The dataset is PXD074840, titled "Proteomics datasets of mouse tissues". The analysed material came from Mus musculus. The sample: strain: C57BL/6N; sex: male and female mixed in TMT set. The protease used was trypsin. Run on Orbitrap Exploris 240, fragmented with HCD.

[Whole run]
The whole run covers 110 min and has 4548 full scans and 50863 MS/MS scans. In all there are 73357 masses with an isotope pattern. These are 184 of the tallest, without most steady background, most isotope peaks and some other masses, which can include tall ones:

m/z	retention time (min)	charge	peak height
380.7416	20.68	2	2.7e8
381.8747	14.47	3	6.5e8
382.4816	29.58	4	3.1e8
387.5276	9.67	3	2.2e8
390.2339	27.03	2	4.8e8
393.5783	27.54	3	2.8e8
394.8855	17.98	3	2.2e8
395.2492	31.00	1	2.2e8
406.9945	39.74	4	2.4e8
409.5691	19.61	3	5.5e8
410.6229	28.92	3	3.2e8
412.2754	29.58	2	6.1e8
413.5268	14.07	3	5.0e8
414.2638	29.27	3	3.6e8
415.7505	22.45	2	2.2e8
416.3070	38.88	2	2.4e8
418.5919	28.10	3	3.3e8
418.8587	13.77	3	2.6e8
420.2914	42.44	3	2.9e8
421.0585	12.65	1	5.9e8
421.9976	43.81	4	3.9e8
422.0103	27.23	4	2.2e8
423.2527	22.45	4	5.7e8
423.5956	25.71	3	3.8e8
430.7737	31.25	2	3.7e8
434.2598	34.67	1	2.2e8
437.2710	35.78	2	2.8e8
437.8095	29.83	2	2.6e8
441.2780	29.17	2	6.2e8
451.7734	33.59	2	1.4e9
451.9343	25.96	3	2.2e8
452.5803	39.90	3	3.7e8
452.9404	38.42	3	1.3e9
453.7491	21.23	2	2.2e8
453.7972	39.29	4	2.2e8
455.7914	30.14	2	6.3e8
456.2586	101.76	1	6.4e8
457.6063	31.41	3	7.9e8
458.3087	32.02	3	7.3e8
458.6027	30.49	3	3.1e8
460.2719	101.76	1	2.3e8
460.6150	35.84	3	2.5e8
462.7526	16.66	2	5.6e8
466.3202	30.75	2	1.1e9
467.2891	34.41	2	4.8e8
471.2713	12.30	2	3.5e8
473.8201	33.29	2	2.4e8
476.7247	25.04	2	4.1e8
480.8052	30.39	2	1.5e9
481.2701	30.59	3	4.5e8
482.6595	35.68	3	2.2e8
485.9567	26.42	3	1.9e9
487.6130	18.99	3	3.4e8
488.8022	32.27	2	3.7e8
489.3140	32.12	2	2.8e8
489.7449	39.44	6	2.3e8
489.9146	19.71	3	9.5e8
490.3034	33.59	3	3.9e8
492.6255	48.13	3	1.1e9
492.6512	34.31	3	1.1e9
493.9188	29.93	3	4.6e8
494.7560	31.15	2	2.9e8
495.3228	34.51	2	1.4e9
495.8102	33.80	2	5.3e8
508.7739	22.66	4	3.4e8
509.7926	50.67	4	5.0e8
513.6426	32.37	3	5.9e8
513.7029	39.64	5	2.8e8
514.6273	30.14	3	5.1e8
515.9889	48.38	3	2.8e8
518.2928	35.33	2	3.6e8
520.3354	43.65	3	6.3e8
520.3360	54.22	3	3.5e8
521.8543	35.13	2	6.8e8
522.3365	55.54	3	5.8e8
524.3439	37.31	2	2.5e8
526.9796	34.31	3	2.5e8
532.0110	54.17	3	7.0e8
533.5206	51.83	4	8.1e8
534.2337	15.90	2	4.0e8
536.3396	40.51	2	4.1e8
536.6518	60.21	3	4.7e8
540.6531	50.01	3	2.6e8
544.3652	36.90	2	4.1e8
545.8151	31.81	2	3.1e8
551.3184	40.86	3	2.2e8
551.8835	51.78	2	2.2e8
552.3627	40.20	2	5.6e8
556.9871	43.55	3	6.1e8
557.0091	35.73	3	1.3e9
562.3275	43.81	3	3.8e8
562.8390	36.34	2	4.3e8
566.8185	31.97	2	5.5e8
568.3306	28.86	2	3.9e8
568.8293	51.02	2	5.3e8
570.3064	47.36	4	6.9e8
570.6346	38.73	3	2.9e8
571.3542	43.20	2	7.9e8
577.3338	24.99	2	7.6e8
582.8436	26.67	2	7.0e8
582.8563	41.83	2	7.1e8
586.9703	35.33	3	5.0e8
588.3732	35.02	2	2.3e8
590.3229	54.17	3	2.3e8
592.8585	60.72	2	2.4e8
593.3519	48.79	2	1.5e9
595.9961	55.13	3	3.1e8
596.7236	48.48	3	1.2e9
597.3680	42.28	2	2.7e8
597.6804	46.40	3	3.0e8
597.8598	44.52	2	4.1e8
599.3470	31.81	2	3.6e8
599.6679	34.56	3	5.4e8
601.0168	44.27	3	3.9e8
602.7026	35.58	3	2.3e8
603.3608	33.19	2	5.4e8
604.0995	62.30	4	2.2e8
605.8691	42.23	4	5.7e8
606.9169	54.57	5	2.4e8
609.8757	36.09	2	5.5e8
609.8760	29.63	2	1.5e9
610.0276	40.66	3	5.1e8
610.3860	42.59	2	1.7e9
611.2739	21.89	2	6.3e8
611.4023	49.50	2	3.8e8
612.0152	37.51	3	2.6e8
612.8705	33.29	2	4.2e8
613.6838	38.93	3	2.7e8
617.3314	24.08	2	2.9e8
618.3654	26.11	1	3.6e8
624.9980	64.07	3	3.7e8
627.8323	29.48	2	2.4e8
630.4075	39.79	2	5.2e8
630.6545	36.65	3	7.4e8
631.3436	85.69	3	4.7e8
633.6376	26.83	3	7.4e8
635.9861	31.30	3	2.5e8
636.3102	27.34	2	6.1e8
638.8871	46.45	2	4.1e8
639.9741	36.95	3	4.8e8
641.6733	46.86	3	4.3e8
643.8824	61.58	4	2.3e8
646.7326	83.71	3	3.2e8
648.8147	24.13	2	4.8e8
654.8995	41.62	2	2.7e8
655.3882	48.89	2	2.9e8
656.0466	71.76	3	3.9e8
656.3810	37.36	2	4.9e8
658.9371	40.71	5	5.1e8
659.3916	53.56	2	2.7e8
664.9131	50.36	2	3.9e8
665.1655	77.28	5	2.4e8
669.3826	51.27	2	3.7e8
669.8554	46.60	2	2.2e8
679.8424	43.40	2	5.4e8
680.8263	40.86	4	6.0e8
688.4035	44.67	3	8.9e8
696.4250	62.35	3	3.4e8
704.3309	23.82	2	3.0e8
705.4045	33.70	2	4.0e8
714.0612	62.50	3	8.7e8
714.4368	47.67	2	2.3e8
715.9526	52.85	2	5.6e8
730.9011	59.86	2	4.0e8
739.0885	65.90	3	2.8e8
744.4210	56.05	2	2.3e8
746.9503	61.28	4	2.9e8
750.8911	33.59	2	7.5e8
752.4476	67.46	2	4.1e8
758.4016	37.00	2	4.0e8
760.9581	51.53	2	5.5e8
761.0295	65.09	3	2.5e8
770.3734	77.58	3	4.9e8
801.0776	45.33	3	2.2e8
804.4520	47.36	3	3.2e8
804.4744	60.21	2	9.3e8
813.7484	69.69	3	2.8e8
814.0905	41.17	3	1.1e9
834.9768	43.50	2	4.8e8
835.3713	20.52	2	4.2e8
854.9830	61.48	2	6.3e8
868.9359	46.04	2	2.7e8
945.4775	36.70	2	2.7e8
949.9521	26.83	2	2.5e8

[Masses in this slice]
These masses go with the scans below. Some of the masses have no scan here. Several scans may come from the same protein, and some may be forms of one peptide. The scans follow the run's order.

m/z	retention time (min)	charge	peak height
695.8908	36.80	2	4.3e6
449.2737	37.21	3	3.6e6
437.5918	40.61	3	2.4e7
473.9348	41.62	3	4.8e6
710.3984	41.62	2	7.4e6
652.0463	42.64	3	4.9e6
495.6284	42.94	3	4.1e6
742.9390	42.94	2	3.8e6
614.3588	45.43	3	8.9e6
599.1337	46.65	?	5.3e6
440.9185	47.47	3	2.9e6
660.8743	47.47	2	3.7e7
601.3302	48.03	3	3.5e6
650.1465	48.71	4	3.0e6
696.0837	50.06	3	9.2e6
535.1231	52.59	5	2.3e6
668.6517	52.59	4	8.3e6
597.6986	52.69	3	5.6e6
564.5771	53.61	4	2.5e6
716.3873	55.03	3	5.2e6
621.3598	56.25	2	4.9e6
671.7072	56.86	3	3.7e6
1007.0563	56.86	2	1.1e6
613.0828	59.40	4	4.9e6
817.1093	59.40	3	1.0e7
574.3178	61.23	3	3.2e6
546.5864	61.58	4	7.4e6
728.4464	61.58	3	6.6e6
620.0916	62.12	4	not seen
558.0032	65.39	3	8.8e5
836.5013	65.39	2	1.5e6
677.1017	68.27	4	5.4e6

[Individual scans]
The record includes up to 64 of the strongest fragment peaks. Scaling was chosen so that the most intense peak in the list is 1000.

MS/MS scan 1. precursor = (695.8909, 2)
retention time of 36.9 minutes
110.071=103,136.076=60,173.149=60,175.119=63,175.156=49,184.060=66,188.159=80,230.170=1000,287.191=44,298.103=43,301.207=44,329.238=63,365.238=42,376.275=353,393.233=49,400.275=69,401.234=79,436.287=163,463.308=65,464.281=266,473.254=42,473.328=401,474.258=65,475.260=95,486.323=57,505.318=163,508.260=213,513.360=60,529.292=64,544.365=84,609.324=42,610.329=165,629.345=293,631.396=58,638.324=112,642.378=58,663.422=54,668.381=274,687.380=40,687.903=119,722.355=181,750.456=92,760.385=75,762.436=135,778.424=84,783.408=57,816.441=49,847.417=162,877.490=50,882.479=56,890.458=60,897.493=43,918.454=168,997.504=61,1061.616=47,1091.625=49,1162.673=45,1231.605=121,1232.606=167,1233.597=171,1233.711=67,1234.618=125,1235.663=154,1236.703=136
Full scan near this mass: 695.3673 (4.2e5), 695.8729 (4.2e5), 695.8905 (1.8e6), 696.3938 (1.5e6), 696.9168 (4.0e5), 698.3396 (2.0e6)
Annotation: 230.170 tag ion, 287.191 b1, 376.275 y1, 401.234 b2, 473.328 y2, 486.323 a3, 544.365 y3, 629.345 b4, 631.396 y4, 687.380 precursor-NH3^2+, 760.385 b5, 762.436 y5, 847.417 b6, 890.458 a7, 918.454 b7, 997.504 b8-H2O
Candidates, best first:
1. [+229.1629]-GNLDMSAPK[+229.1629] (prob. 0.99)
Protein: AHNAK nucleoprotein (Ahnak, E9Q616)
Likely co-fragmented peptide: [+229.1629]-ANNLSSLSK[+229.1629], charge 2, m/z 696.42; its peaks: 463.308 y2, 529.292 b3, 642.378 b4, 663.422 y4, 750.456 y5, 816.441 b6, 1091.625 y8

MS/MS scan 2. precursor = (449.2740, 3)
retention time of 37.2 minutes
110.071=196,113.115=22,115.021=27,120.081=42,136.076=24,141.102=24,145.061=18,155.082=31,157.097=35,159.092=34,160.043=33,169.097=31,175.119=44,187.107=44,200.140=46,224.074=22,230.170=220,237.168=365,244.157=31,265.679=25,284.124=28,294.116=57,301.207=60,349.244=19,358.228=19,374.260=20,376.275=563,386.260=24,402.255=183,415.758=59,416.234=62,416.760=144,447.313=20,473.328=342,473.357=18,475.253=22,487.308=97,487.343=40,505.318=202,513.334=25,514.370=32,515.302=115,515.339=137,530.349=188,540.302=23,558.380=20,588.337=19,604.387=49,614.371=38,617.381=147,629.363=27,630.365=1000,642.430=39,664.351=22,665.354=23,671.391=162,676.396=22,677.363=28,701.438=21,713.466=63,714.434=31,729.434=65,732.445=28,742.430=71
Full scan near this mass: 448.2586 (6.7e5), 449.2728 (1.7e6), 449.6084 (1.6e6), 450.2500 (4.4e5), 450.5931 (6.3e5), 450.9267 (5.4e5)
Annotation: 145.061 internal SG, 155.082 internal GP, 169.097 internal VS-H2O, 187.107 internal VS, 230.170 tag ion, 237.168 y2^2+, 265.679 y3^2+, 301.207 b1, 374.260 a2, 376.275 y1, 402.255 b2, 473.328 y2, 487.343 a3, 515.339 b3, 530.349 y3, 617.381 y4, 630.365 b4, 701.438 a5, 729.434 b5
Candidates, best first:
1. [+229.1629]-ATIDVSGPK[+229.1629] (prob. 0.99)
Protein: AHNAK nucleoprotein (Ahnak, E9Q616)

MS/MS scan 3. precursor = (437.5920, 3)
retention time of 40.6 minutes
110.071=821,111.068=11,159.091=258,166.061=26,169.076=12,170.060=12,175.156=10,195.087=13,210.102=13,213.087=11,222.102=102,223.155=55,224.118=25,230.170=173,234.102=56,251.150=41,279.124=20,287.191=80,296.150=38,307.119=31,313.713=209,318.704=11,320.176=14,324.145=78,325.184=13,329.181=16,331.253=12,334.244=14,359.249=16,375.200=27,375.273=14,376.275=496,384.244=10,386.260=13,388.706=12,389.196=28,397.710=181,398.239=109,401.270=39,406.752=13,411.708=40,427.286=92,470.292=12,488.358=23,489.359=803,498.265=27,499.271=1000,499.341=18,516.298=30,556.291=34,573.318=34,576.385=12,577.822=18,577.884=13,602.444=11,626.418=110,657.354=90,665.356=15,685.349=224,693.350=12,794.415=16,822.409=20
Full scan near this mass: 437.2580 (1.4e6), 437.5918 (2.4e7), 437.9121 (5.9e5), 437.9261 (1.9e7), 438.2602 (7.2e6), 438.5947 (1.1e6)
Annotation: 110.071 H immonium, 159.091 W immonium, 213.087 internal PD, 223.155 internal HL-CO, 230.170 tag ion, 251.150 internal HL, 287.191 b1, 296.150 internal WH-CO, 313.713 y3^2+, 324.145 internal WH, 359.249 y1-NH3, 376.275 y1, 384.244 b2, 398.239 y4-NH3^2+, 406.752 y4^2+, 411.708 b5^2+, 489.359 y2, 499.271 b3, 626.418 y3, 657.354 a4, 685.349 b4, 794.415 a5, 822.409 b5
Candidates, best first:
1. [+229.1629]-GPDWHLK[+229.1629] (prob. 0.99)
Protein: AHNAK nucleoprotein (Ahnak, E9Q616)

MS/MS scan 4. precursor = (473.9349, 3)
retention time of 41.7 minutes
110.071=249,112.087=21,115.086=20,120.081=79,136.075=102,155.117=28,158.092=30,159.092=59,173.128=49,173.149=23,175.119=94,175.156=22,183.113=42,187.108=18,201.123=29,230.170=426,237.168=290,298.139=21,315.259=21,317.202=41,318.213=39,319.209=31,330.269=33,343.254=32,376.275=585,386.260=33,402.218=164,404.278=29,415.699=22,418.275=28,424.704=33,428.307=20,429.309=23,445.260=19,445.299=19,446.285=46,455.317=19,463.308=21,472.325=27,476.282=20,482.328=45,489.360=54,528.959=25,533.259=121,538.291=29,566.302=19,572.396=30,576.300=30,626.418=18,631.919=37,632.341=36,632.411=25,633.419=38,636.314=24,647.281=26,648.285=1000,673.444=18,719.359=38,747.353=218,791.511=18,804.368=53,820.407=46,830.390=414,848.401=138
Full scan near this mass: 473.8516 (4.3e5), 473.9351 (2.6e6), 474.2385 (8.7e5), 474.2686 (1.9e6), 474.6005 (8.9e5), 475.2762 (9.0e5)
Annotation: 173.128 internal VT-CO, 183.113 internal VT-H2O, 201.123 internal VT, 230.170 tag ion, 237.168 y2^2+, 376.275 y1, 402.218 b2, 455.317 y2-H2O, 533.259 b3, 572.396 y3, 648.285 b4, 673.444 y4, 719.359 a5, 747.353 b5, 820.407 a6, 830.390 b6-H2O, 848.401 b6
Candidates, best first:
1. [+229.1629]-GDMDVTVPK[+229.1629] (prob. 0.99)
Protein: AHNAK nucleoprotein (Ahnak, E9Q616)

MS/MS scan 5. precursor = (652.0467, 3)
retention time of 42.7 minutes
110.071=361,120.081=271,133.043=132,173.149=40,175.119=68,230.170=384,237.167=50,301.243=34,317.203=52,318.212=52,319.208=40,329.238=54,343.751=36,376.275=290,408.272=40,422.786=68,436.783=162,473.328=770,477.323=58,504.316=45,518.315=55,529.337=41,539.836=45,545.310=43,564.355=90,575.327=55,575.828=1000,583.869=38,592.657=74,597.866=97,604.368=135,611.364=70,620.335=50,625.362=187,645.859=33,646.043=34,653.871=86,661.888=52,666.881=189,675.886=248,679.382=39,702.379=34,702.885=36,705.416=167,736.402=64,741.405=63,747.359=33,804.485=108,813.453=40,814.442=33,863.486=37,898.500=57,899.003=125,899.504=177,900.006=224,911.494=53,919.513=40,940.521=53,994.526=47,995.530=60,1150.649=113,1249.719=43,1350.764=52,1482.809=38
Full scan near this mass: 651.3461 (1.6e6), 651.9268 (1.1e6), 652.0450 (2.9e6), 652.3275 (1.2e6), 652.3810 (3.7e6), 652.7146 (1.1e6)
Annotation: 230.170 tag ion, 237.167 y2^2+, 301.243 a1, 329.238 b1, 343.751 b2^2+, 376.275 y1, 436.783 b4^2+, 473.328 y2, 518.315 b5^2+, 575.828 b6^2+, 604.368 y3, 625.362 b7^2+, 646.043 precursor-H2O^3+, 666.881 b8-H2O^2+, 675.886 b8^2+, 705.416 y4, 741.405 b9^2+, 804.485 y5, 813.453 y10^2+, 919.513 y6, 1150.649 b6, 1249.719 b7, 1350.764 b8
Candidates, best first:
1. [+229.1629]-VK[+229.1629]GEYDVTMPK[+229.1629] (prob. 0.99)
Protein: AHNAK nucleoprotein (Ahnak, E9Q616)

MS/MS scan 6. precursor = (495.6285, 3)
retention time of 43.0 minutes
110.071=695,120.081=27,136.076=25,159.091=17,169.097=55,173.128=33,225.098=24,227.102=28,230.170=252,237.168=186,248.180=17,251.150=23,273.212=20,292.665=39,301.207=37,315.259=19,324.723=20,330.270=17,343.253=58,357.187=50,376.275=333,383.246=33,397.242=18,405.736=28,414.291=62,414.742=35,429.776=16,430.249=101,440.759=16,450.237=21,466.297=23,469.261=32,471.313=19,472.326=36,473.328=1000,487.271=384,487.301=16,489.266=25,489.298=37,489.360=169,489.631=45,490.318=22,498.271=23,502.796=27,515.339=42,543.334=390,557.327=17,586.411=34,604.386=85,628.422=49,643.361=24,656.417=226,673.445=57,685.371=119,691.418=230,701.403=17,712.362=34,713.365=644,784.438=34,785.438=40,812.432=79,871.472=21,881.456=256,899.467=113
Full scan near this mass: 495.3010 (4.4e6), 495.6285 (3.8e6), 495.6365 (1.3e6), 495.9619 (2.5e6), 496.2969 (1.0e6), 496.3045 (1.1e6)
Annotation: 227.102 internal PE, 230.170 tag ion, 237.168 y2^2+, 273.212 a1, 301.207 b1, 376.275 y1, 397.242 internal VSLP, 430.249 b2, 469.261 b3-H2O, 473.328 y2, 487.271 b3, 586.411 y3, 656.417 y4-NH3, 673.445 y4, 685.371 a5, 713.365 b5, 784.438 a6, 812.432 b6, 871.472 a7, 881.456 b7-H2O, 899.467 b7
Candidates, best first:
1. [+229.1629]-AEGPEVSLPK[+229.1629] (prob. 0.99)
Protein: AHNAK nucleoprotein (Ahnak, E9Q616)

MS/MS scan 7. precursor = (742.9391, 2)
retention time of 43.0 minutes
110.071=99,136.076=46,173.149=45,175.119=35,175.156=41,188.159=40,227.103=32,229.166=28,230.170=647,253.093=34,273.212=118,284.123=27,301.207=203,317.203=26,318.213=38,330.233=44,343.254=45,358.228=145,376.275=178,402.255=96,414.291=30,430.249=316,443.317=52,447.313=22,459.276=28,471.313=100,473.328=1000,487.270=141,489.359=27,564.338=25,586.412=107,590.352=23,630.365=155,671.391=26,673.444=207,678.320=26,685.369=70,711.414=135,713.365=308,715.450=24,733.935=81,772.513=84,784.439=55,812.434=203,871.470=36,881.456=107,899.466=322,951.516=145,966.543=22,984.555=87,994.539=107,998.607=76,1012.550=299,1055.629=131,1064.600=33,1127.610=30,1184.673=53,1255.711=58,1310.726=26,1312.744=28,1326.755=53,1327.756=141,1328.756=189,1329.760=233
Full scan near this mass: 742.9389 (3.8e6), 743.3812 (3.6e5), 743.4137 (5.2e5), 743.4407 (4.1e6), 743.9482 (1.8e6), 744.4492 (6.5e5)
The same neutral mass as scan 6, at another charge and at about the same time. Recurring here: scan 6's b3, b5, b6, b7, y1, y2, y3 and y4.
Annotation: 227.103 internal PE, 230.170 tag ion, 273.212 a1, 284.123 internal EGP, 301.207 b1, 376.275 y1, 402.255 a2, 430.249 b2, 459.276 a3, 473.328 y2, 487.270 b3, 586.412 y3, 673.444 y4, 685.369 a5, 713.365 b5, 733.935 precursor-H2O^2+, 772.513 y5, 784.439 a6, 812.434 b6, 871.470 a7, 881.456 b7-H2O, 899.466 b7, 984.555 a8, 994.539 b8-H2O, 998.607 y7, 1012.550 b8, 1055.629 y8, 1184.673 y9
Candidates, best first:
1. [+229.1629]-AEGPEVSLPK[+229.1629] (prob. 0.99)
Protein: AHNAK nucleoprotein (Ahnak, E9Q616)

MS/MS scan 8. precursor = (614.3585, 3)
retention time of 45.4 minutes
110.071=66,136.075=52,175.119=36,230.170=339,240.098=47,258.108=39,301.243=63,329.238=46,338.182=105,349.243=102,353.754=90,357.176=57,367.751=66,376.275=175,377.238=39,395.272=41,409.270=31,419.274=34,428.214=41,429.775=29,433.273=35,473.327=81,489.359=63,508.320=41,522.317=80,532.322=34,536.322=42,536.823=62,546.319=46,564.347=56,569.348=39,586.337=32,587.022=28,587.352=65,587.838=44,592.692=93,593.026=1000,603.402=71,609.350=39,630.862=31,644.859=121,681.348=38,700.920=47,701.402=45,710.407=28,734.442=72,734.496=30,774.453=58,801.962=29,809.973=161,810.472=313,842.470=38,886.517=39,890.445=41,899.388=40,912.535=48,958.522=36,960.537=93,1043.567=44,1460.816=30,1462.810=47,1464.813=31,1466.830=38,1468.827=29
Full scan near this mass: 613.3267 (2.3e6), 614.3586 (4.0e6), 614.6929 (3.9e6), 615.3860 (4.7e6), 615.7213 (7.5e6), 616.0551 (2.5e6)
Annotation: 230.170 tag ion, 349.243 a1, 367.751 b2^2+, 376.275 y1, 377.238 b1, 489.359 y2, 593.026 precursor-CH4SO^3+, 603.402 y3, 734.442 y4, 734.496 b2, 960.537 y6, 1043.567 y7-CH4SO
Candidates, best first:
1. [+229.1629]-FK[+229.1629]M[+15.9949]PEMNIK[+229.1629] (prob. 0.55)
2. [+229.1629]-FK[+229.1629]MPEM[+15.9949]NIK[+229.1629] (prob. 0.35)
Protein: AHNAK nucleoprotein (Ahnak, E9Q616)

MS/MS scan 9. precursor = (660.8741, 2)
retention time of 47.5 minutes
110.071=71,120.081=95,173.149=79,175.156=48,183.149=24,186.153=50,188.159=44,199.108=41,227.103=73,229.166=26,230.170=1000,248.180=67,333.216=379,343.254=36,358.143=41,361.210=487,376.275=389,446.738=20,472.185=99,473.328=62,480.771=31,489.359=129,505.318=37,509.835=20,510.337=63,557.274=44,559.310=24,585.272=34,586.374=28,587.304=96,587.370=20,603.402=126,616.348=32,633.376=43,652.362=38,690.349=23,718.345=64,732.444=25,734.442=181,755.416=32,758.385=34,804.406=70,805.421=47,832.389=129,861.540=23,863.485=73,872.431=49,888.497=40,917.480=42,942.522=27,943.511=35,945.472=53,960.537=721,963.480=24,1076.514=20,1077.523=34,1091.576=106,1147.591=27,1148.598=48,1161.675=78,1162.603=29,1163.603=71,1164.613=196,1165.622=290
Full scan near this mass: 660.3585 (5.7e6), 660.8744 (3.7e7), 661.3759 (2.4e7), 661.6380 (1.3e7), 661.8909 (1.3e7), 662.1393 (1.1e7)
Annotation: 199.108 internal PE-CO, 227.103 internal PE, 230.170 tag ion, 333.216 a1, 358.143 internal PEM, 361.210 b1, 376.275 y1, 472.185 internal PEMN, 480.771 y6^2+, 489.359 y2, 559.310 a3, 585.272 internal PEMNI, 586.374 y3-NH3, 587.304 b3, 603.402 y3, 652.362 precursor-NH3^2+, 690.349 a4, 718.345 b4, 734.442 y4, 832.389 b5, 863.485 y5, 917.480 a6, 942.522 y6-H2O, 943.511 y6-NH3, 945.472 b6, 960.537 y6
Candidates, best first:
1. [+229.1629]-MPEMNIK[+229.1629] (prob. 0.99)
Protein: AHNAK nucleoprotein (Ahnak, E9Q616)

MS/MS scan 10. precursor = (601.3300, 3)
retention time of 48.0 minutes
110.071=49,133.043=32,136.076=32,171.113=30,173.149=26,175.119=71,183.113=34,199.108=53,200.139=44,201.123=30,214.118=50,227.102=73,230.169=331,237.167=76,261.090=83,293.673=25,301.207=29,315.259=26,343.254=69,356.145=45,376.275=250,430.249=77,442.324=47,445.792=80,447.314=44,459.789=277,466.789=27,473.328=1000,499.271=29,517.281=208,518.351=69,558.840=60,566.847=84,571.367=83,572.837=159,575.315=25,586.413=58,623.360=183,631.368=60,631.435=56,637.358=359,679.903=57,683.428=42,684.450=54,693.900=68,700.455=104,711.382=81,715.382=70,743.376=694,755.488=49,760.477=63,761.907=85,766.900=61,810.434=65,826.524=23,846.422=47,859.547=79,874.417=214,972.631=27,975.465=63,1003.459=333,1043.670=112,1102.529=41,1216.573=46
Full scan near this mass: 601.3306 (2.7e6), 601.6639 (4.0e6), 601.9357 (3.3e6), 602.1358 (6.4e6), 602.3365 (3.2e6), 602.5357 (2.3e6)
Annotation: 199.108 internal PE-CO, 214.118 internal VN, 227.102 internal PE, 230.169 tag ion, 237.167 y2^2+, 261.090 internal EM, 301.207 b1, 376.275 y1, 430.249 b2, 473.328 y2, 499.271 b3-H2O, 517.281 b3, 586.413 y3, 683.428 y4-NH3, 700.455 y4, 715.382 a5, 743.376 b5, 846.422 a6, 874.417 b6, 975.465 a7, 1003.459 b7, 1102.529 b8, 1216.573 b9
Candidates, best first:
1. [+229.1629]-AESPEMEVNLPK[+229.1629] (prob. 0.99)
Protein: AHNAK nucleoprotein (Ahnak, E9Q616)

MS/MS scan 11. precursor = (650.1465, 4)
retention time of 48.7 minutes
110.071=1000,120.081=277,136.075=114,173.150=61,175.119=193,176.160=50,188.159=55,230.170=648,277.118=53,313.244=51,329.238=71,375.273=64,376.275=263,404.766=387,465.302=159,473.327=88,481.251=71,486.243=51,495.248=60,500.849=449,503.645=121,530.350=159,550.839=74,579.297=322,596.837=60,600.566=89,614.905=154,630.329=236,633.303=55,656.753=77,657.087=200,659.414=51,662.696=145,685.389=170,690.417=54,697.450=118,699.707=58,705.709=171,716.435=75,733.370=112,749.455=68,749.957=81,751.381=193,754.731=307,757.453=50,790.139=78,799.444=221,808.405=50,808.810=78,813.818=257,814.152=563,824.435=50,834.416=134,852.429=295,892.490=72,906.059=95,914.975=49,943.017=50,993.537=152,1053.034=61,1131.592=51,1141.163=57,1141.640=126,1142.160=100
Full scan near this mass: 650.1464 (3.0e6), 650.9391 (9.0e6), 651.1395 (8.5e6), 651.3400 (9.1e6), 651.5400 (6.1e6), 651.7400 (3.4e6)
Annotation: 230.170 tag ion, 329.238 b1, 376.275 y1, 473.327 y2, 500.849 y5^2+, 530.350 y3, 550.839 b6^2+, 614.905 y7^2+, 630.329 b4, 656.753 y12^3+, 685.389 b9^2+, 749.455 y10^2+, 749.957 y10^2+ isotope, 799.444 b11^2+
Candidates, best first:
1. [+229.1629]-VEGDLK[+229.1629]GPDIDIK[+229.1629]GPK[+229.1629] (prob. 0.99)
Protein: AHNAK nucleoprotein (Ahnak, E9Q616)

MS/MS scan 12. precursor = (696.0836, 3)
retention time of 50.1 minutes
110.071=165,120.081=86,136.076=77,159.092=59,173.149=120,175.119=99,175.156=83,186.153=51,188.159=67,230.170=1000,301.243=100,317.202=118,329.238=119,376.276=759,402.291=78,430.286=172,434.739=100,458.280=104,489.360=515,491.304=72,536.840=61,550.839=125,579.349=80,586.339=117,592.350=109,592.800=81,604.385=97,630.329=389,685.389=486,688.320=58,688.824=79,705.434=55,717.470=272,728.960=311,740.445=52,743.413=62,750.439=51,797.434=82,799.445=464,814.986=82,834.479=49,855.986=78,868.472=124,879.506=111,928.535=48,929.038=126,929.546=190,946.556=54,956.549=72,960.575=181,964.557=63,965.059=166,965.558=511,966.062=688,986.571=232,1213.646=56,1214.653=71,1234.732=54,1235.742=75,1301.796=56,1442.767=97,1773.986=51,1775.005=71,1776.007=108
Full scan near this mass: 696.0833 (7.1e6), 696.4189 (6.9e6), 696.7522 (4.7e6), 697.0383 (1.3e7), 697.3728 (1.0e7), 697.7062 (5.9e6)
Compared with scan 11, this peptide measures about 511.33 Da lighter. Shared peaks include scan 11's b1, b4, b6^2+, b9^2+, b11^2+ and y1.
Annotation: 230.170 tag ion, 301.243 a1, 329.238 b1, 376.276 y1, 430.286 a2, 458.280 b2, 489.360 y2, 550.839 b6^2+, 579.349 b7^2+, 604.385 y3, 630.329 b4, 685.389 b9^2+, 717.470 y4, 728.960 y9^2+, 743.413 b5, 799.445 b11^2+, 814.986 y11^2+, 855.986 b12^2+, 879.506 y12^2+, 929.546 y6, 986.571 y7
Candidates, best first:
1. [+229.1629]-VEGDLK[+229.1629]GPDIDIK[+229.1629] (prob. 0.99)
Protein: AHNAK nucleoprotein (Ahnak, E9Q616)
Likely co-fragmented peptide: [+229.1629]-QDLPNAMNAAEITDK[+229.1629], charge 3, m/z 697.04; its peaks: 491.304 y2, 586.339 b3, 592.350 y3, 705.434 y4, 797.434 b5, 834.479 y5, 868.472 b6

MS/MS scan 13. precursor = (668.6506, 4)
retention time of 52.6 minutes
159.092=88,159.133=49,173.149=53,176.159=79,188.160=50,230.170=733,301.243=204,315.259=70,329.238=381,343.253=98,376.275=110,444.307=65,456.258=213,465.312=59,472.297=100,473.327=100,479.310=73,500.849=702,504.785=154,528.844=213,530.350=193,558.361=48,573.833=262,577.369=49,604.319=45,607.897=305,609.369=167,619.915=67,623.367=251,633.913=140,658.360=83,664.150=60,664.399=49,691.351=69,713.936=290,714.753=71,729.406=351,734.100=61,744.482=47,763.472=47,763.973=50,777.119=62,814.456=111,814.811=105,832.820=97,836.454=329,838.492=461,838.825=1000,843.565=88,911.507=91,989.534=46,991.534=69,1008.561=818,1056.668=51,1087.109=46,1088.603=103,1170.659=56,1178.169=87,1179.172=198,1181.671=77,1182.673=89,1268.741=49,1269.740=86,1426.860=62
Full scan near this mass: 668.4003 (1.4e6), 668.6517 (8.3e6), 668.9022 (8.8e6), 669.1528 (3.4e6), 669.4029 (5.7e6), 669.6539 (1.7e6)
Annotation: 230.170 tag ion, 315.259 a1, 343.253 b1, 376.275 y1, 444.307 y4^2+, 472.297 b2, 473.327 y2, 500.849 y5^2+, 530.350 y3, 558.361 y6^2+, 573.833 b6^2+, 607.897 y7^2+, 623.367 b7^2+, 658.360 b4, 664.150 precursor-H2O^4+, 664.399 precursor-NH3^4+, 713.936 y9^2+, 714.753 b13^3+, 729.406 b9^2+, 734.100 y14^3+, 763.472 y10^2+, 763.973 y10^2+ isotope, 777.119 y15^3+, 836.454 b11^2+, 1426.860 y9
Candidates, best first:
1. [+229.1629]-IEGEMK[+229.1629]VPDVDIK[+229.1629]GPK[+229.1629] (prob. 0.99)
Protein: AHNAK nucleoprotein (Ahnak, E9Q616)

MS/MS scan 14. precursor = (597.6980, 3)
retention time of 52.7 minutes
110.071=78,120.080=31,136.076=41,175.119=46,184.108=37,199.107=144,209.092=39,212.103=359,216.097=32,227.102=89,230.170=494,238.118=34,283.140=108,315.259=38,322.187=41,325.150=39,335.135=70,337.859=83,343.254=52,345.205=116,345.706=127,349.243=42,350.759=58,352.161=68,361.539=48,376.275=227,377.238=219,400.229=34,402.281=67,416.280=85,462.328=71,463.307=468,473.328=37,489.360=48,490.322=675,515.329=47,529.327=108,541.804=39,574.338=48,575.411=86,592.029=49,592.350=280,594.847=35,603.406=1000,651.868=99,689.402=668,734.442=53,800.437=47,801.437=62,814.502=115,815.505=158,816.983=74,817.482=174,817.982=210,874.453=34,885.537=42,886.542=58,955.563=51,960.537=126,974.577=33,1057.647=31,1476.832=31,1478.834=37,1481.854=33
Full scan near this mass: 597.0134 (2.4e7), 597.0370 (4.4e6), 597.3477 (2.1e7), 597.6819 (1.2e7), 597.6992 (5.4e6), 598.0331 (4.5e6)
Relative to scan 9, the neutral mass is about 470.34 Da heavier. Shared peaks include scan 9's y1, y2, y3, y4 and y6. Shifted by that mass: that scan's b3 to 1057.647 (b5 here).
Annotation: 230.170 tag ion, 315.259 a1, 343.254 b1, 350.759 b2^2+, 376.275 y1, 416.280 b3^2+, 489.360 y2, 529.327 b5^2+, 592.029 precursor-NH3^3+, 594.847 b6^2+, 603.406 y3, 651.868 b7^2+, 734.442 y4, 960.537 y6, 1057.647 b5
Candidates, best first:
1. [+229.1629]-LK[+229.1629]MPEMNIK[+229.1629] (prob. 0.99)
Protein: AHNAK nucleoprotein (Ahnak, E9Q616)
Likely co-fragmented peptide: [+229.1629]-FLIPNASQPESK[+229.1629], charge 3, m/z 597.01; its peaks: 463.307 y2, 490.322 b2, 592.350 y3, 689.402 y4, 814.502 b5, 885.537 b6

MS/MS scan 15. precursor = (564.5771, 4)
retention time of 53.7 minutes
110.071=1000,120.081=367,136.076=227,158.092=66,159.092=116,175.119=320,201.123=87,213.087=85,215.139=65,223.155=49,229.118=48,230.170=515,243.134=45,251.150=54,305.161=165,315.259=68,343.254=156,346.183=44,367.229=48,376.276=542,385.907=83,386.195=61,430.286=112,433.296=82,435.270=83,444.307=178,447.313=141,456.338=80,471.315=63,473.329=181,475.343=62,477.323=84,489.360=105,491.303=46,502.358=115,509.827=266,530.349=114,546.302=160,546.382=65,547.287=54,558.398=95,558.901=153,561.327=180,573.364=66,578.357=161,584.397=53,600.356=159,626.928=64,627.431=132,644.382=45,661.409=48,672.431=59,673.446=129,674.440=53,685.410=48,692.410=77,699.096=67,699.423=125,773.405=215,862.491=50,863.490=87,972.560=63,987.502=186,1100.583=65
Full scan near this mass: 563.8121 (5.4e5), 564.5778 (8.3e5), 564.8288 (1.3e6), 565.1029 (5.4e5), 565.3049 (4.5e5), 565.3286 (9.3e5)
Annotation: 110.071 H immonium, 201.123 internal DL-CO, 213.087 internal PD, 223.155 internal LH-CO, 229.118 internal DL, 230.170 tag ion, 251.150 internal LH, 315.259 a1, 343.254 b1, 376.276 y1, 385.907 y6^3+, 430.286 b2, 444.307 y4^2+, 473.329 y2, 509.827 y5^2+, 530.349 y3, 561.327 b3, 578.357 y6^2+, 692.410 y8^2+, 773.405 b5, 987.502 b7, 1100.583 b8
Candidates, best first:
1. [+229.1629]-ISMPDVDLHMK[+229.1629]GPK[+229.1629] (prob. 0.99)
Protein: AHNAK nucleoprotein (Ahnak, E9Q616)

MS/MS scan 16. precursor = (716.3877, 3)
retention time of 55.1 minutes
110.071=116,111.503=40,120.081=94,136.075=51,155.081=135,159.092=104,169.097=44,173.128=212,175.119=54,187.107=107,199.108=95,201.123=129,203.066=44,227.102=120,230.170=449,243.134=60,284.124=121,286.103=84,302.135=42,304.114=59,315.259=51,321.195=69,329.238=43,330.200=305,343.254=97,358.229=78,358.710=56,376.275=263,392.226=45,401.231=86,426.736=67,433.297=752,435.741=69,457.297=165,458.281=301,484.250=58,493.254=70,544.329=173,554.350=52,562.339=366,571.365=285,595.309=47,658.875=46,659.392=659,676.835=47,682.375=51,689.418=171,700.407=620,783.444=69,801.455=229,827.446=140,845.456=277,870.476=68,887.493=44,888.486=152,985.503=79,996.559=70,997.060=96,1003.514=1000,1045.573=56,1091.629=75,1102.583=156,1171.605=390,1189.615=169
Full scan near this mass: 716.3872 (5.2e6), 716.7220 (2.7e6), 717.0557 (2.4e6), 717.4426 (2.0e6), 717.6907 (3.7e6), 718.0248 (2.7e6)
Annotation: 155.081 internal GP, 169.097 internal VS-H2O, 173.128 internal SL-CO, 187.107 internal VS, 199.108 internal PE-CO, 201.123 internal SL, 203.066 internal SD, 227.102 internal PE, 230.170 tag ion, 243.134 internal IE, 284.124 internal EGP, 286.103 internal TSD-H2O, 302.135 internal SDV, 304.114 internal TSD, 315.259 a1, 321.195 y4-H2O^2+, 330.200 y4^2+, 343.254 b1, 358.710 y5^2+, 376.275 y1, 433.297 y2, 458.281 b2, 544.329 y3-H2O, 562.339 y3, 571.365 b3, 659.392 y4, 700.407 b4, 783.444 b5-H2O, 801.455 b5, 827.446 y6-H2O, 845.456 y6, 870.476 b6-H2O, 888.486 b6, 985.503 b7-H2O, 1003.514 b7, 1045.573 y8, 1102.583 b8, 1171.605 b9-H2O, 1189.615 b9
Candidates, best first:
1. [+229.1629]-LDIETSDVSLEGPEGK[+229.1629] (prob. 0.99)
Protein: AHNAK nucleoprotein (Ahnak, E9Q616)

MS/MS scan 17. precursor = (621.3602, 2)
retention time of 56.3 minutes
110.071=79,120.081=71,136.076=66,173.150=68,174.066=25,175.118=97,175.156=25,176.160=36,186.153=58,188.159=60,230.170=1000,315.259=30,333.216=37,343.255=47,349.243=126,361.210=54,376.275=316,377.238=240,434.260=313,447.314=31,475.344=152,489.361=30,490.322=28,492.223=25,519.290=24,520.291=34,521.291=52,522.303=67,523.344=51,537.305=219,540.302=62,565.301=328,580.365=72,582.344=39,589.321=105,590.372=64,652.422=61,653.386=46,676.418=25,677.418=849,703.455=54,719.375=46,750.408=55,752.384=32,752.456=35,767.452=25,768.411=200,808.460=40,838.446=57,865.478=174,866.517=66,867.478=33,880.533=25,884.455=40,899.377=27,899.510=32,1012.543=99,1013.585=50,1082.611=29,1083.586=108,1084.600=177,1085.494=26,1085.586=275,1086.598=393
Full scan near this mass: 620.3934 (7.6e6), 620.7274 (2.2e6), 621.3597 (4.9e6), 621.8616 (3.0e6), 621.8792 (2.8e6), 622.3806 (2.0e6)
Annotation: 120.081 F immonium, 230.170 tag ion, 349.243 a1, 376.275 y1, 377.238 b1, 434.260 b2, 523.344 y2, 537.305 a3, 565.301 b3, 580.365 y3, 677.418 y4, 719.375 b5, 808.460 y5, 865.478 y6
Candidates, best first:
1. [+229.1629]-FGMPGFK[+229.1629] (prob. 0.99)
Protein: AHNAK nucleoprotein (Ahnak, E9Q616)

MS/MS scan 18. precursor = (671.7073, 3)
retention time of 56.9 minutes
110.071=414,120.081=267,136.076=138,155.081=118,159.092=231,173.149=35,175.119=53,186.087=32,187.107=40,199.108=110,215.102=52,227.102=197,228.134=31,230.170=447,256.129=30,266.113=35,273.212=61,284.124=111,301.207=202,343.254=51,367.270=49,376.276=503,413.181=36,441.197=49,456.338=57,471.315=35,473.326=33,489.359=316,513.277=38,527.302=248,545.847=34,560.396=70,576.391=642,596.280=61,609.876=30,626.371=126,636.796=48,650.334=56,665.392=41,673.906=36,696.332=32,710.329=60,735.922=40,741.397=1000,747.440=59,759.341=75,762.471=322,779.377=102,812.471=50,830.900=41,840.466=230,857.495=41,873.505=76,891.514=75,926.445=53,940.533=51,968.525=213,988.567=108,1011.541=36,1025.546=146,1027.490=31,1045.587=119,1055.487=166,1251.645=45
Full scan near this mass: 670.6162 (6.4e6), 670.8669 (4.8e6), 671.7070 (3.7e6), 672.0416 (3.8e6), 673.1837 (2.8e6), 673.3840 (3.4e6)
Annotation: 155.081 internal GP, 159.092 W immonium, 186.087 internal QG, 187.107 internal VD-CO, 199.108 internal PE-CO, 215.102 internal VD, 227.102 internal PE, 228.134 internal VQ, 230.170 tag ion, 266.113 internal GPE-H2O, 273.212 a1, 284.124 internal GPE, 301.207 b1, 376.276 y1, 413.181 internal PEW, 441.197 internal PEVD, 489.359 y2, 527.302 b3, 576.391 y3, 626.371 b4, 741.397 b5, 762.471 y4, 812.471 a6, 840.466 b6, 873.505 y5-H2O, 891.514 y5, 940.533 a7, 968.525 b7, 988.567 y6, 1025.546 b8, 1045.587 y7, 1251.645 b10
Candidates, best first:
1. [+229.1629]-APEVDVQGPEWSLK[+229.1629] (prob. 0.99)
Protein: AHNAK nucleoprotein (Ahnak, E9Q616)

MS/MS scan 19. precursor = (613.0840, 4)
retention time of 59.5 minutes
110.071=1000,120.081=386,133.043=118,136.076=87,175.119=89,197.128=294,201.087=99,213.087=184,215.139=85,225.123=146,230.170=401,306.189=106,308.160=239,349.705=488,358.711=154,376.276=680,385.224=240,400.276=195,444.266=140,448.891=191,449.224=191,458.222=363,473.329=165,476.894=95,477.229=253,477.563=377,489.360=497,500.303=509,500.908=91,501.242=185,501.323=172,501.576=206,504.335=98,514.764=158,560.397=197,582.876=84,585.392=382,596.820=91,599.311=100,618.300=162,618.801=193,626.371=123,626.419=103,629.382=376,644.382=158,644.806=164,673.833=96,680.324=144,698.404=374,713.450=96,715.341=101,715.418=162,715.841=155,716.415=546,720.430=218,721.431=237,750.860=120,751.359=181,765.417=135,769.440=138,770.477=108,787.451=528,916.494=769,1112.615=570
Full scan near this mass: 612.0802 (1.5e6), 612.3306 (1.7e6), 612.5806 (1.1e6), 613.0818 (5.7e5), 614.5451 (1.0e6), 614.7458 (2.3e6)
Against scan 3, this peptide measures about 1138.55 Da heavier. The peaks in common include scan 3's y1, y2 and y3.
Annotation: 110.071 H immonium, 230.170 tag ion, 376.276 y1, 444.266 b2, 489.360 y2, 596.820 y8-NH3^2+, 626.371 b4-H2O, 626.419 y3, 644.382 b4, 715.418 b5
Candidates, best first:
1. [+229.1629]-VDISAPDVDVQGPDWHLK[+229.1629] (prob. 0.90)
Protein: AHNAK nucleoprotein (Ahnak, E9Q616)

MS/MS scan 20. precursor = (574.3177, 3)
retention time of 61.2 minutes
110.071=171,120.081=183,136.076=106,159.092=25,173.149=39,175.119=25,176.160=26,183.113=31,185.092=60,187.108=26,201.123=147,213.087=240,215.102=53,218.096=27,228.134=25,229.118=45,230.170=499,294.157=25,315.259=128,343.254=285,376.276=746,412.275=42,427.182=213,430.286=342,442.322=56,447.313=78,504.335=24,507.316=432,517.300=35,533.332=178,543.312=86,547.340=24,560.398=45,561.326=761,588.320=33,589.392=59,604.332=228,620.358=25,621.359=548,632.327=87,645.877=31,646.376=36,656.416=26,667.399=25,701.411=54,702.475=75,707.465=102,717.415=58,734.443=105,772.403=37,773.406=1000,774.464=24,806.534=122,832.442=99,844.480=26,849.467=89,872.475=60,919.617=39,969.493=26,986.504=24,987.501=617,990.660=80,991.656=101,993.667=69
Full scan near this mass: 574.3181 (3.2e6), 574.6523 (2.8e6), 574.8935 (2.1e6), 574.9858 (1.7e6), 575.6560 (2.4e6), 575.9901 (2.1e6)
Annotation: 185.092 internal PD-CO, 187.108 internal DV-CO, 201.123 internal DL-CO, 213.087 internal PD, 215.102 internal DV, 228.134 internal LN, 229.118 internal DL, 230.170 tag ion, 315.259 a1, 343.254 b1, 376.276 y1, 412.275 b2-H2O, 427.182 internal PDVD, 430.286 b2, 507.316 y2, 533.332 a3, 543.312 b3-H2O, 561.326 b3, 604.332 y3-NH3, 621.359 y3, 717.415 y4-NH3, 734.443 y4, 773.406 b5, 832.442 y5-NH3, 844.480 a6, 849.467 y5, 872.475 b6, 969.493 b7-H2O, 987.501 b7
Candidates, best first:
1. [+229.1629]-ISMPDVDLNMK[+229.1629] (prob. 0.99)
Protein: AHNAK nucleoprotein (Ahnak, E9Q616)

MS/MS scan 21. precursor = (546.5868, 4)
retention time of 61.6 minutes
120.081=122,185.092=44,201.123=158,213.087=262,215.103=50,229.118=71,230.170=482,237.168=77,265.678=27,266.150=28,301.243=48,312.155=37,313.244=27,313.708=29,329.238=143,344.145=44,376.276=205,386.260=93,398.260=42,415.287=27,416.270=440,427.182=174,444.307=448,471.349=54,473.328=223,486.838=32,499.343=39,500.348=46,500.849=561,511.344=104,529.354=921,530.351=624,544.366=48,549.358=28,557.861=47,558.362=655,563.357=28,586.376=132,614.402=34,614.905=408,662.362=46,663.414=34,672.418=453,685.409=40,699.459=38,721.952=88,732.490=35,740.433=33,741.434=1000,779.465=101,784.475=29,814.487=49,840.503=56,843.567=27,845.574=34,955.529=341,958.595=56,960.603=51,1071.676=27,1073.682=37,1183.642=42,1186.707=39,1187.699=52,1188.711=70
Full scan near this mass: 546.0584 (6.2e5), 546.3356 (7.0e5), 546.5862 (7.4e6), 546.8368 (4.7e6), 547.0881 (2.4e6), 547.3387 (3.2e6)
Annotation: 185.092 internal PD-CO, 201.123 internal SL, 213.087 internal PD, 215.103 internal DV, 229.118 internal DL, 230.170 tag ion, 237.168 y2^2+, 265.678 y3^2+, 301.243 a1, 312.155 internal PDV, 329.238 b1, 344.145 internal DLD, 376.276 y1, 398.260 b2-H2O, 415.287 internal K[+229.1629]G, 416.270 b2, 427.182 internal PDVD, 444.307 y4^2+, 471.349 internal LK[+229.1629], 473.328 y2, 500.849 y5^2+, 511.344 b3-H2O, 529.354 b3, 530.351 y3, 549.358 y6-H2O^2+, 558.362 y6^2+, 586.376 internal DLK[+229.1629], 614.905 y7^2+, 663.414 y8-H2O^2+, 672.418 y8^2+, 699.459 internal LDLK[+229.1629], 721.952 y9^2+, 741.434 b5, 779.465 y10^2+, 840.503 b6, 955.529 b7, 1183.642 b9
Candidates, best first:
1. [+229.1629]-VSLPDVDLDLK[+229.1629]GPK[+229.1629] (prob. 0.99)
Protein: AHNAK nucleoprotein (Ahnak, E9Q616)

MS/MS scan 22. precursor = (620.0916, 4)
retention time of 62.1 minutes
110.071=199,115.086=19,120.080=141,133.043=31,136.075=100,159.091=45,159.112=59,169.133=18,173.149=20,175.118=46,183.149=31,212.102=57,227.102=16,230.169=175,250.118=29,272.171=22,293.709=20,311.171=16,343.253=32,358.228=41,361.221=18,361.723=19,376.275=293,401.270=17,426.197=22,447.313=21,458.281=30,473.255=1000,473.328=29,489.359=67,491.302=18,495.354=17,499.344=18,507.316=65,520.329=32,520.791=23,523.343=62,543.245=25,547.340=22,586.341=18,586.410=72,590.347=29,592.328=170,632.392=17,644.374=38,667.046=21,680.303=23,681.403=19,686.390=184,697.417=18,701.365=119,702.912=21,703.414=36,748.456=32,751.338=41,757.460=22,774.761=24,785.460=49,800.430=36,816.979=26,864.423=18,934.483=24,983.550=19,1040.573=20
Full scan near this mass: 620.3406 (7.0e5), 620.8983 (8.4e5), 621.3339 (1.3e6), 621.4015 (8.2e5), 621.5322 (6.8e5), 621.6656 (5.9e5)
Annotation: 110.071 H immonium, 230.169 tag ion, 311.171 internal VPN, 343.253 b1, 376.275 y1, 426.197 internal DVPN, 458.281 b2, 507.316 y2, 520.791 y7^2+, 644.374 y3, 686.390 b4, 757.460 y4, 785.460 b5, 983.550 y6, 1040.573 y7
Candidates, best first:
1. [+229.1629]-LDIDVPNVDVQGPELHMK[+229.1629] (prob. 0.99)
Protein: AHNAK nucleoprotein (Ahnak, E9Q616)

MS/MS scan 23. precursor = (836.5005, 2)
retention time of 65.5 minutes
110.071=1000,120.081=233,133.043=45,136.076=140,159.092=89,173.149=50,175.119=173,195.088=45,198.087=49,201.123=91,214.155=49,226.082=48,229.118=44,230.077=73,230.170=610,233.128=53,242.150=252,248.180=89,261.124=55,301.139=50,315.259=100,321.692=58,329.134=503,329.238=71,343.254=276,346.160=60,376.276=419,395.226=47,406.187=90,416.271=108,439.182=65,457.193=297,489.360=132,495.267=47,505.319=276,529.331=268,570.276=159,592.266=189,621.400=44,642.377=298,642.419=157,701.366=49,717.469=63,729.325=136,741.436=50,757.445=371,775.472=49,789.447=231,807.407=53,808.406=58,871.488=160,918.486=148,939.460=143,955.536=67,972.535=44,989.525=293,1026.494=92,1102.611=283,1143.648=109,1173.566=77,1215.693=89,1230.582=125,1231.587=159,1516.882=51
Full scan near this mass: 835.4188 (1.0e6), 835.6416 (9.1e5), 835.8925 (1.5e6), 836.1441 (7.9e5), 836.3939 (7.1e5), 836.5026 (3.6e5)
Compared with scan 21, this peptide measures about 511.33 Da lighter. Shared peaks include scan 21's b1, b2, b5, b7 and y1.
Annotation: 230.170 tag ion, 329.238 b1, 376.276 y1, 416.271 b2, 489.360 y2, 717.469 y4, 741.436 b5, 955.536 b7, 1143.648 y8
Candidates, best first:
1. [+229.1629]-VSLPDVDLDLK[+229.1629] (prob. 0.90)
Protein: AHNAK nucleoprotein (Ahnak, E9Q616)
Likely co-fragmented peptide: [+229.1629]-LWLDNTENDLNQGDDHGFSPLHWAC[+57.0215]R, charge 4, m/z 835.64; its peaks: 175.119 y1, 406.187 y3, 529.331 b2, 592.266 y4, 642.419 b3, 729.325 y5, 757.445 b4, 871.488 b5, 939.460 y7, 972.535 b6, 1026.494 y8, 1173.566 y9, 1230.582 y10

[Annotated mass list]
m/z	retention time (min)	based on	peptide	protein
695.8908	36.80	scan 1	[+229.1629]-GNLDMSAPK[+229.1629]	Ahnak
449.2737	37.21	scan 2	[+229.1629]-ATIDVSGPK[+229.1629]	Ahnak
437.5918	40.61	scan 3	[+229.1629]-GPDWHLK[+229.1629]	Ahnak
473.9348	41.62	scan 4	[+229.1629]-GDMDVTVPK[+229.1629]	Ahnak
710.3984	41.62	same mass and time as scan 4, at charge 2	[+229.1629]-GDMDVTVPK[+229.1629]	Ahnak
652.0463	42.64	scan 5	[+229.1629]-VK[+229.1629]GEYDVTMPK[+229.1629]	Ahnak
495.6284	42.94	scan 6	[+229.1629]-AEGPEVSLPK[+229.1629]	Ahnak
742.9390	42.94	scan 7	[+229.1629]-AEGPEVSLPK[+229.1629]	Ahnak
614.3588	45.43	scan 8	[+229.1629]-FK[+229.1629]M[+15.9949]PEMNIK[+229.1629] (site uncertain)	Ahnak
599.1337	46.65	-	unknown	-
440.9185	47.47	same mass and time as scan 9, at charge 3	[+229.1629]-MPEMNIK[+229.1629]	Ahnak
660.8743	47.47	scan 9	[+229.1629]-MPEMNIK[+229.1629]	Ahnak
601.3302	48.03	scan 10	[+229.1629]-AESPEMEVNLPK[+229.1629]	Ahnak
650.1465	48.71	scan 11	[+229.1629]-VEGDLK[+229.1629]GPDIDIK[+229.1629]GPK[+229.1629]	Ahnak
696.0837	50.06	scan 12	[+229.1629]-VEGDLK[+229.1629]GPDIDIK[+229.1629]	Ahnak
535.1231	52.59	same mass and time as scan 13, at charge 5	[+229.1629]-IEGEMK[+229.1629]VPDVDIK[+229.1629]GPK[+229.1629]	Ahnak
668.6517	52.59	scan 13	[+229.1629]-IEGEMK[+229.1629]VPDVDIK[+229.1629]GPK[+229.1629]	Ahnak
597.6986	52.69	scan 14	[+229.1629]-LK[+229.1629]MPEMNIK[+229.1629]	Ahnak
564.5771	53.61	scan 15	[+229.1629]-ISMPDVDLHMK[+229.1629]GPK[+229.1629]	Ahnak
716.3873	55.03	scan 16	[+229.1629]-LDIETSDVSLEGPEGK[+229.1629]	Ahnak
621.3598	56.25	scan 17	[+229.1629]-FGMPGFK[+229.1629]	Ahnak
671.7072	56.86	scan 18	[+229.1629]-APEVDVQGPEWSLK[+229.1629]	Ahnak
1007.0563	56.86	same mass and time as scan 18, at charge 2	[+229.1629]-APEVDVQGPEWSLK[+229.1629]	Ahnak
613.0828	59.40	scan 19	[+229.1629]-VDISAPDVDVQGPDWHLK[+229.1629]	Ahnak
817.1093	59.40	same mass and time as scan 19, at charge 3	[+229.1629]-VDISAPDVDVQGPDWHLK[+229.1629]	Ahnak
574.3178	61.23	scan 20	[+229.1629]-ISMPDVDLNMK[+229.1629]	Ahnak
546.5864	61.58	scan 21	[+229.1629]-VSLPDVDLDLK[+229.1629]GPK[+229.1629]	Ahnak
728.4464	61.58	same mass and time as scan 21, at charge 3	[+229.1629]-VSLPDVDLDLK[+229.1629]GPK[+229.1629]	Ahnak
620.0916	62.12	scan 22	[+229.1629]-LDIDVPNVDVQGPELHMK[+229.1629]	Ahnak
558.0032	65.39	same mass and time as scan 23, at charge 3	[+229.1629]-VSLPDVDLDLK[+229.1629]	Ahnak
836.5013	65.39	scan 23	[+229.1629]-VSLPDVDLDLK[+229.1629]	Ahnak
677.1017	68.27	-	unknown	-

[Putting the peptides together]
- Scans 1, 2, 3, 4, 5, 6, 7, 8, 9, 10, 11, 12, 13, 14, 15, 16, 17, 18, 19, 20, 21, 22 and 23: 22 peptides of AHNAK nucleoprotein (Ahnak, E9Q616). These scans cover residues 858-875, 884-902, 933-941, 945-969, 1066-1079, 1082-1090, 1111-1124, 1152-1176, 1194-1204, 1210-1252, 1268-1277, 1308-1316 and 1343-1358 of its 5656 residues.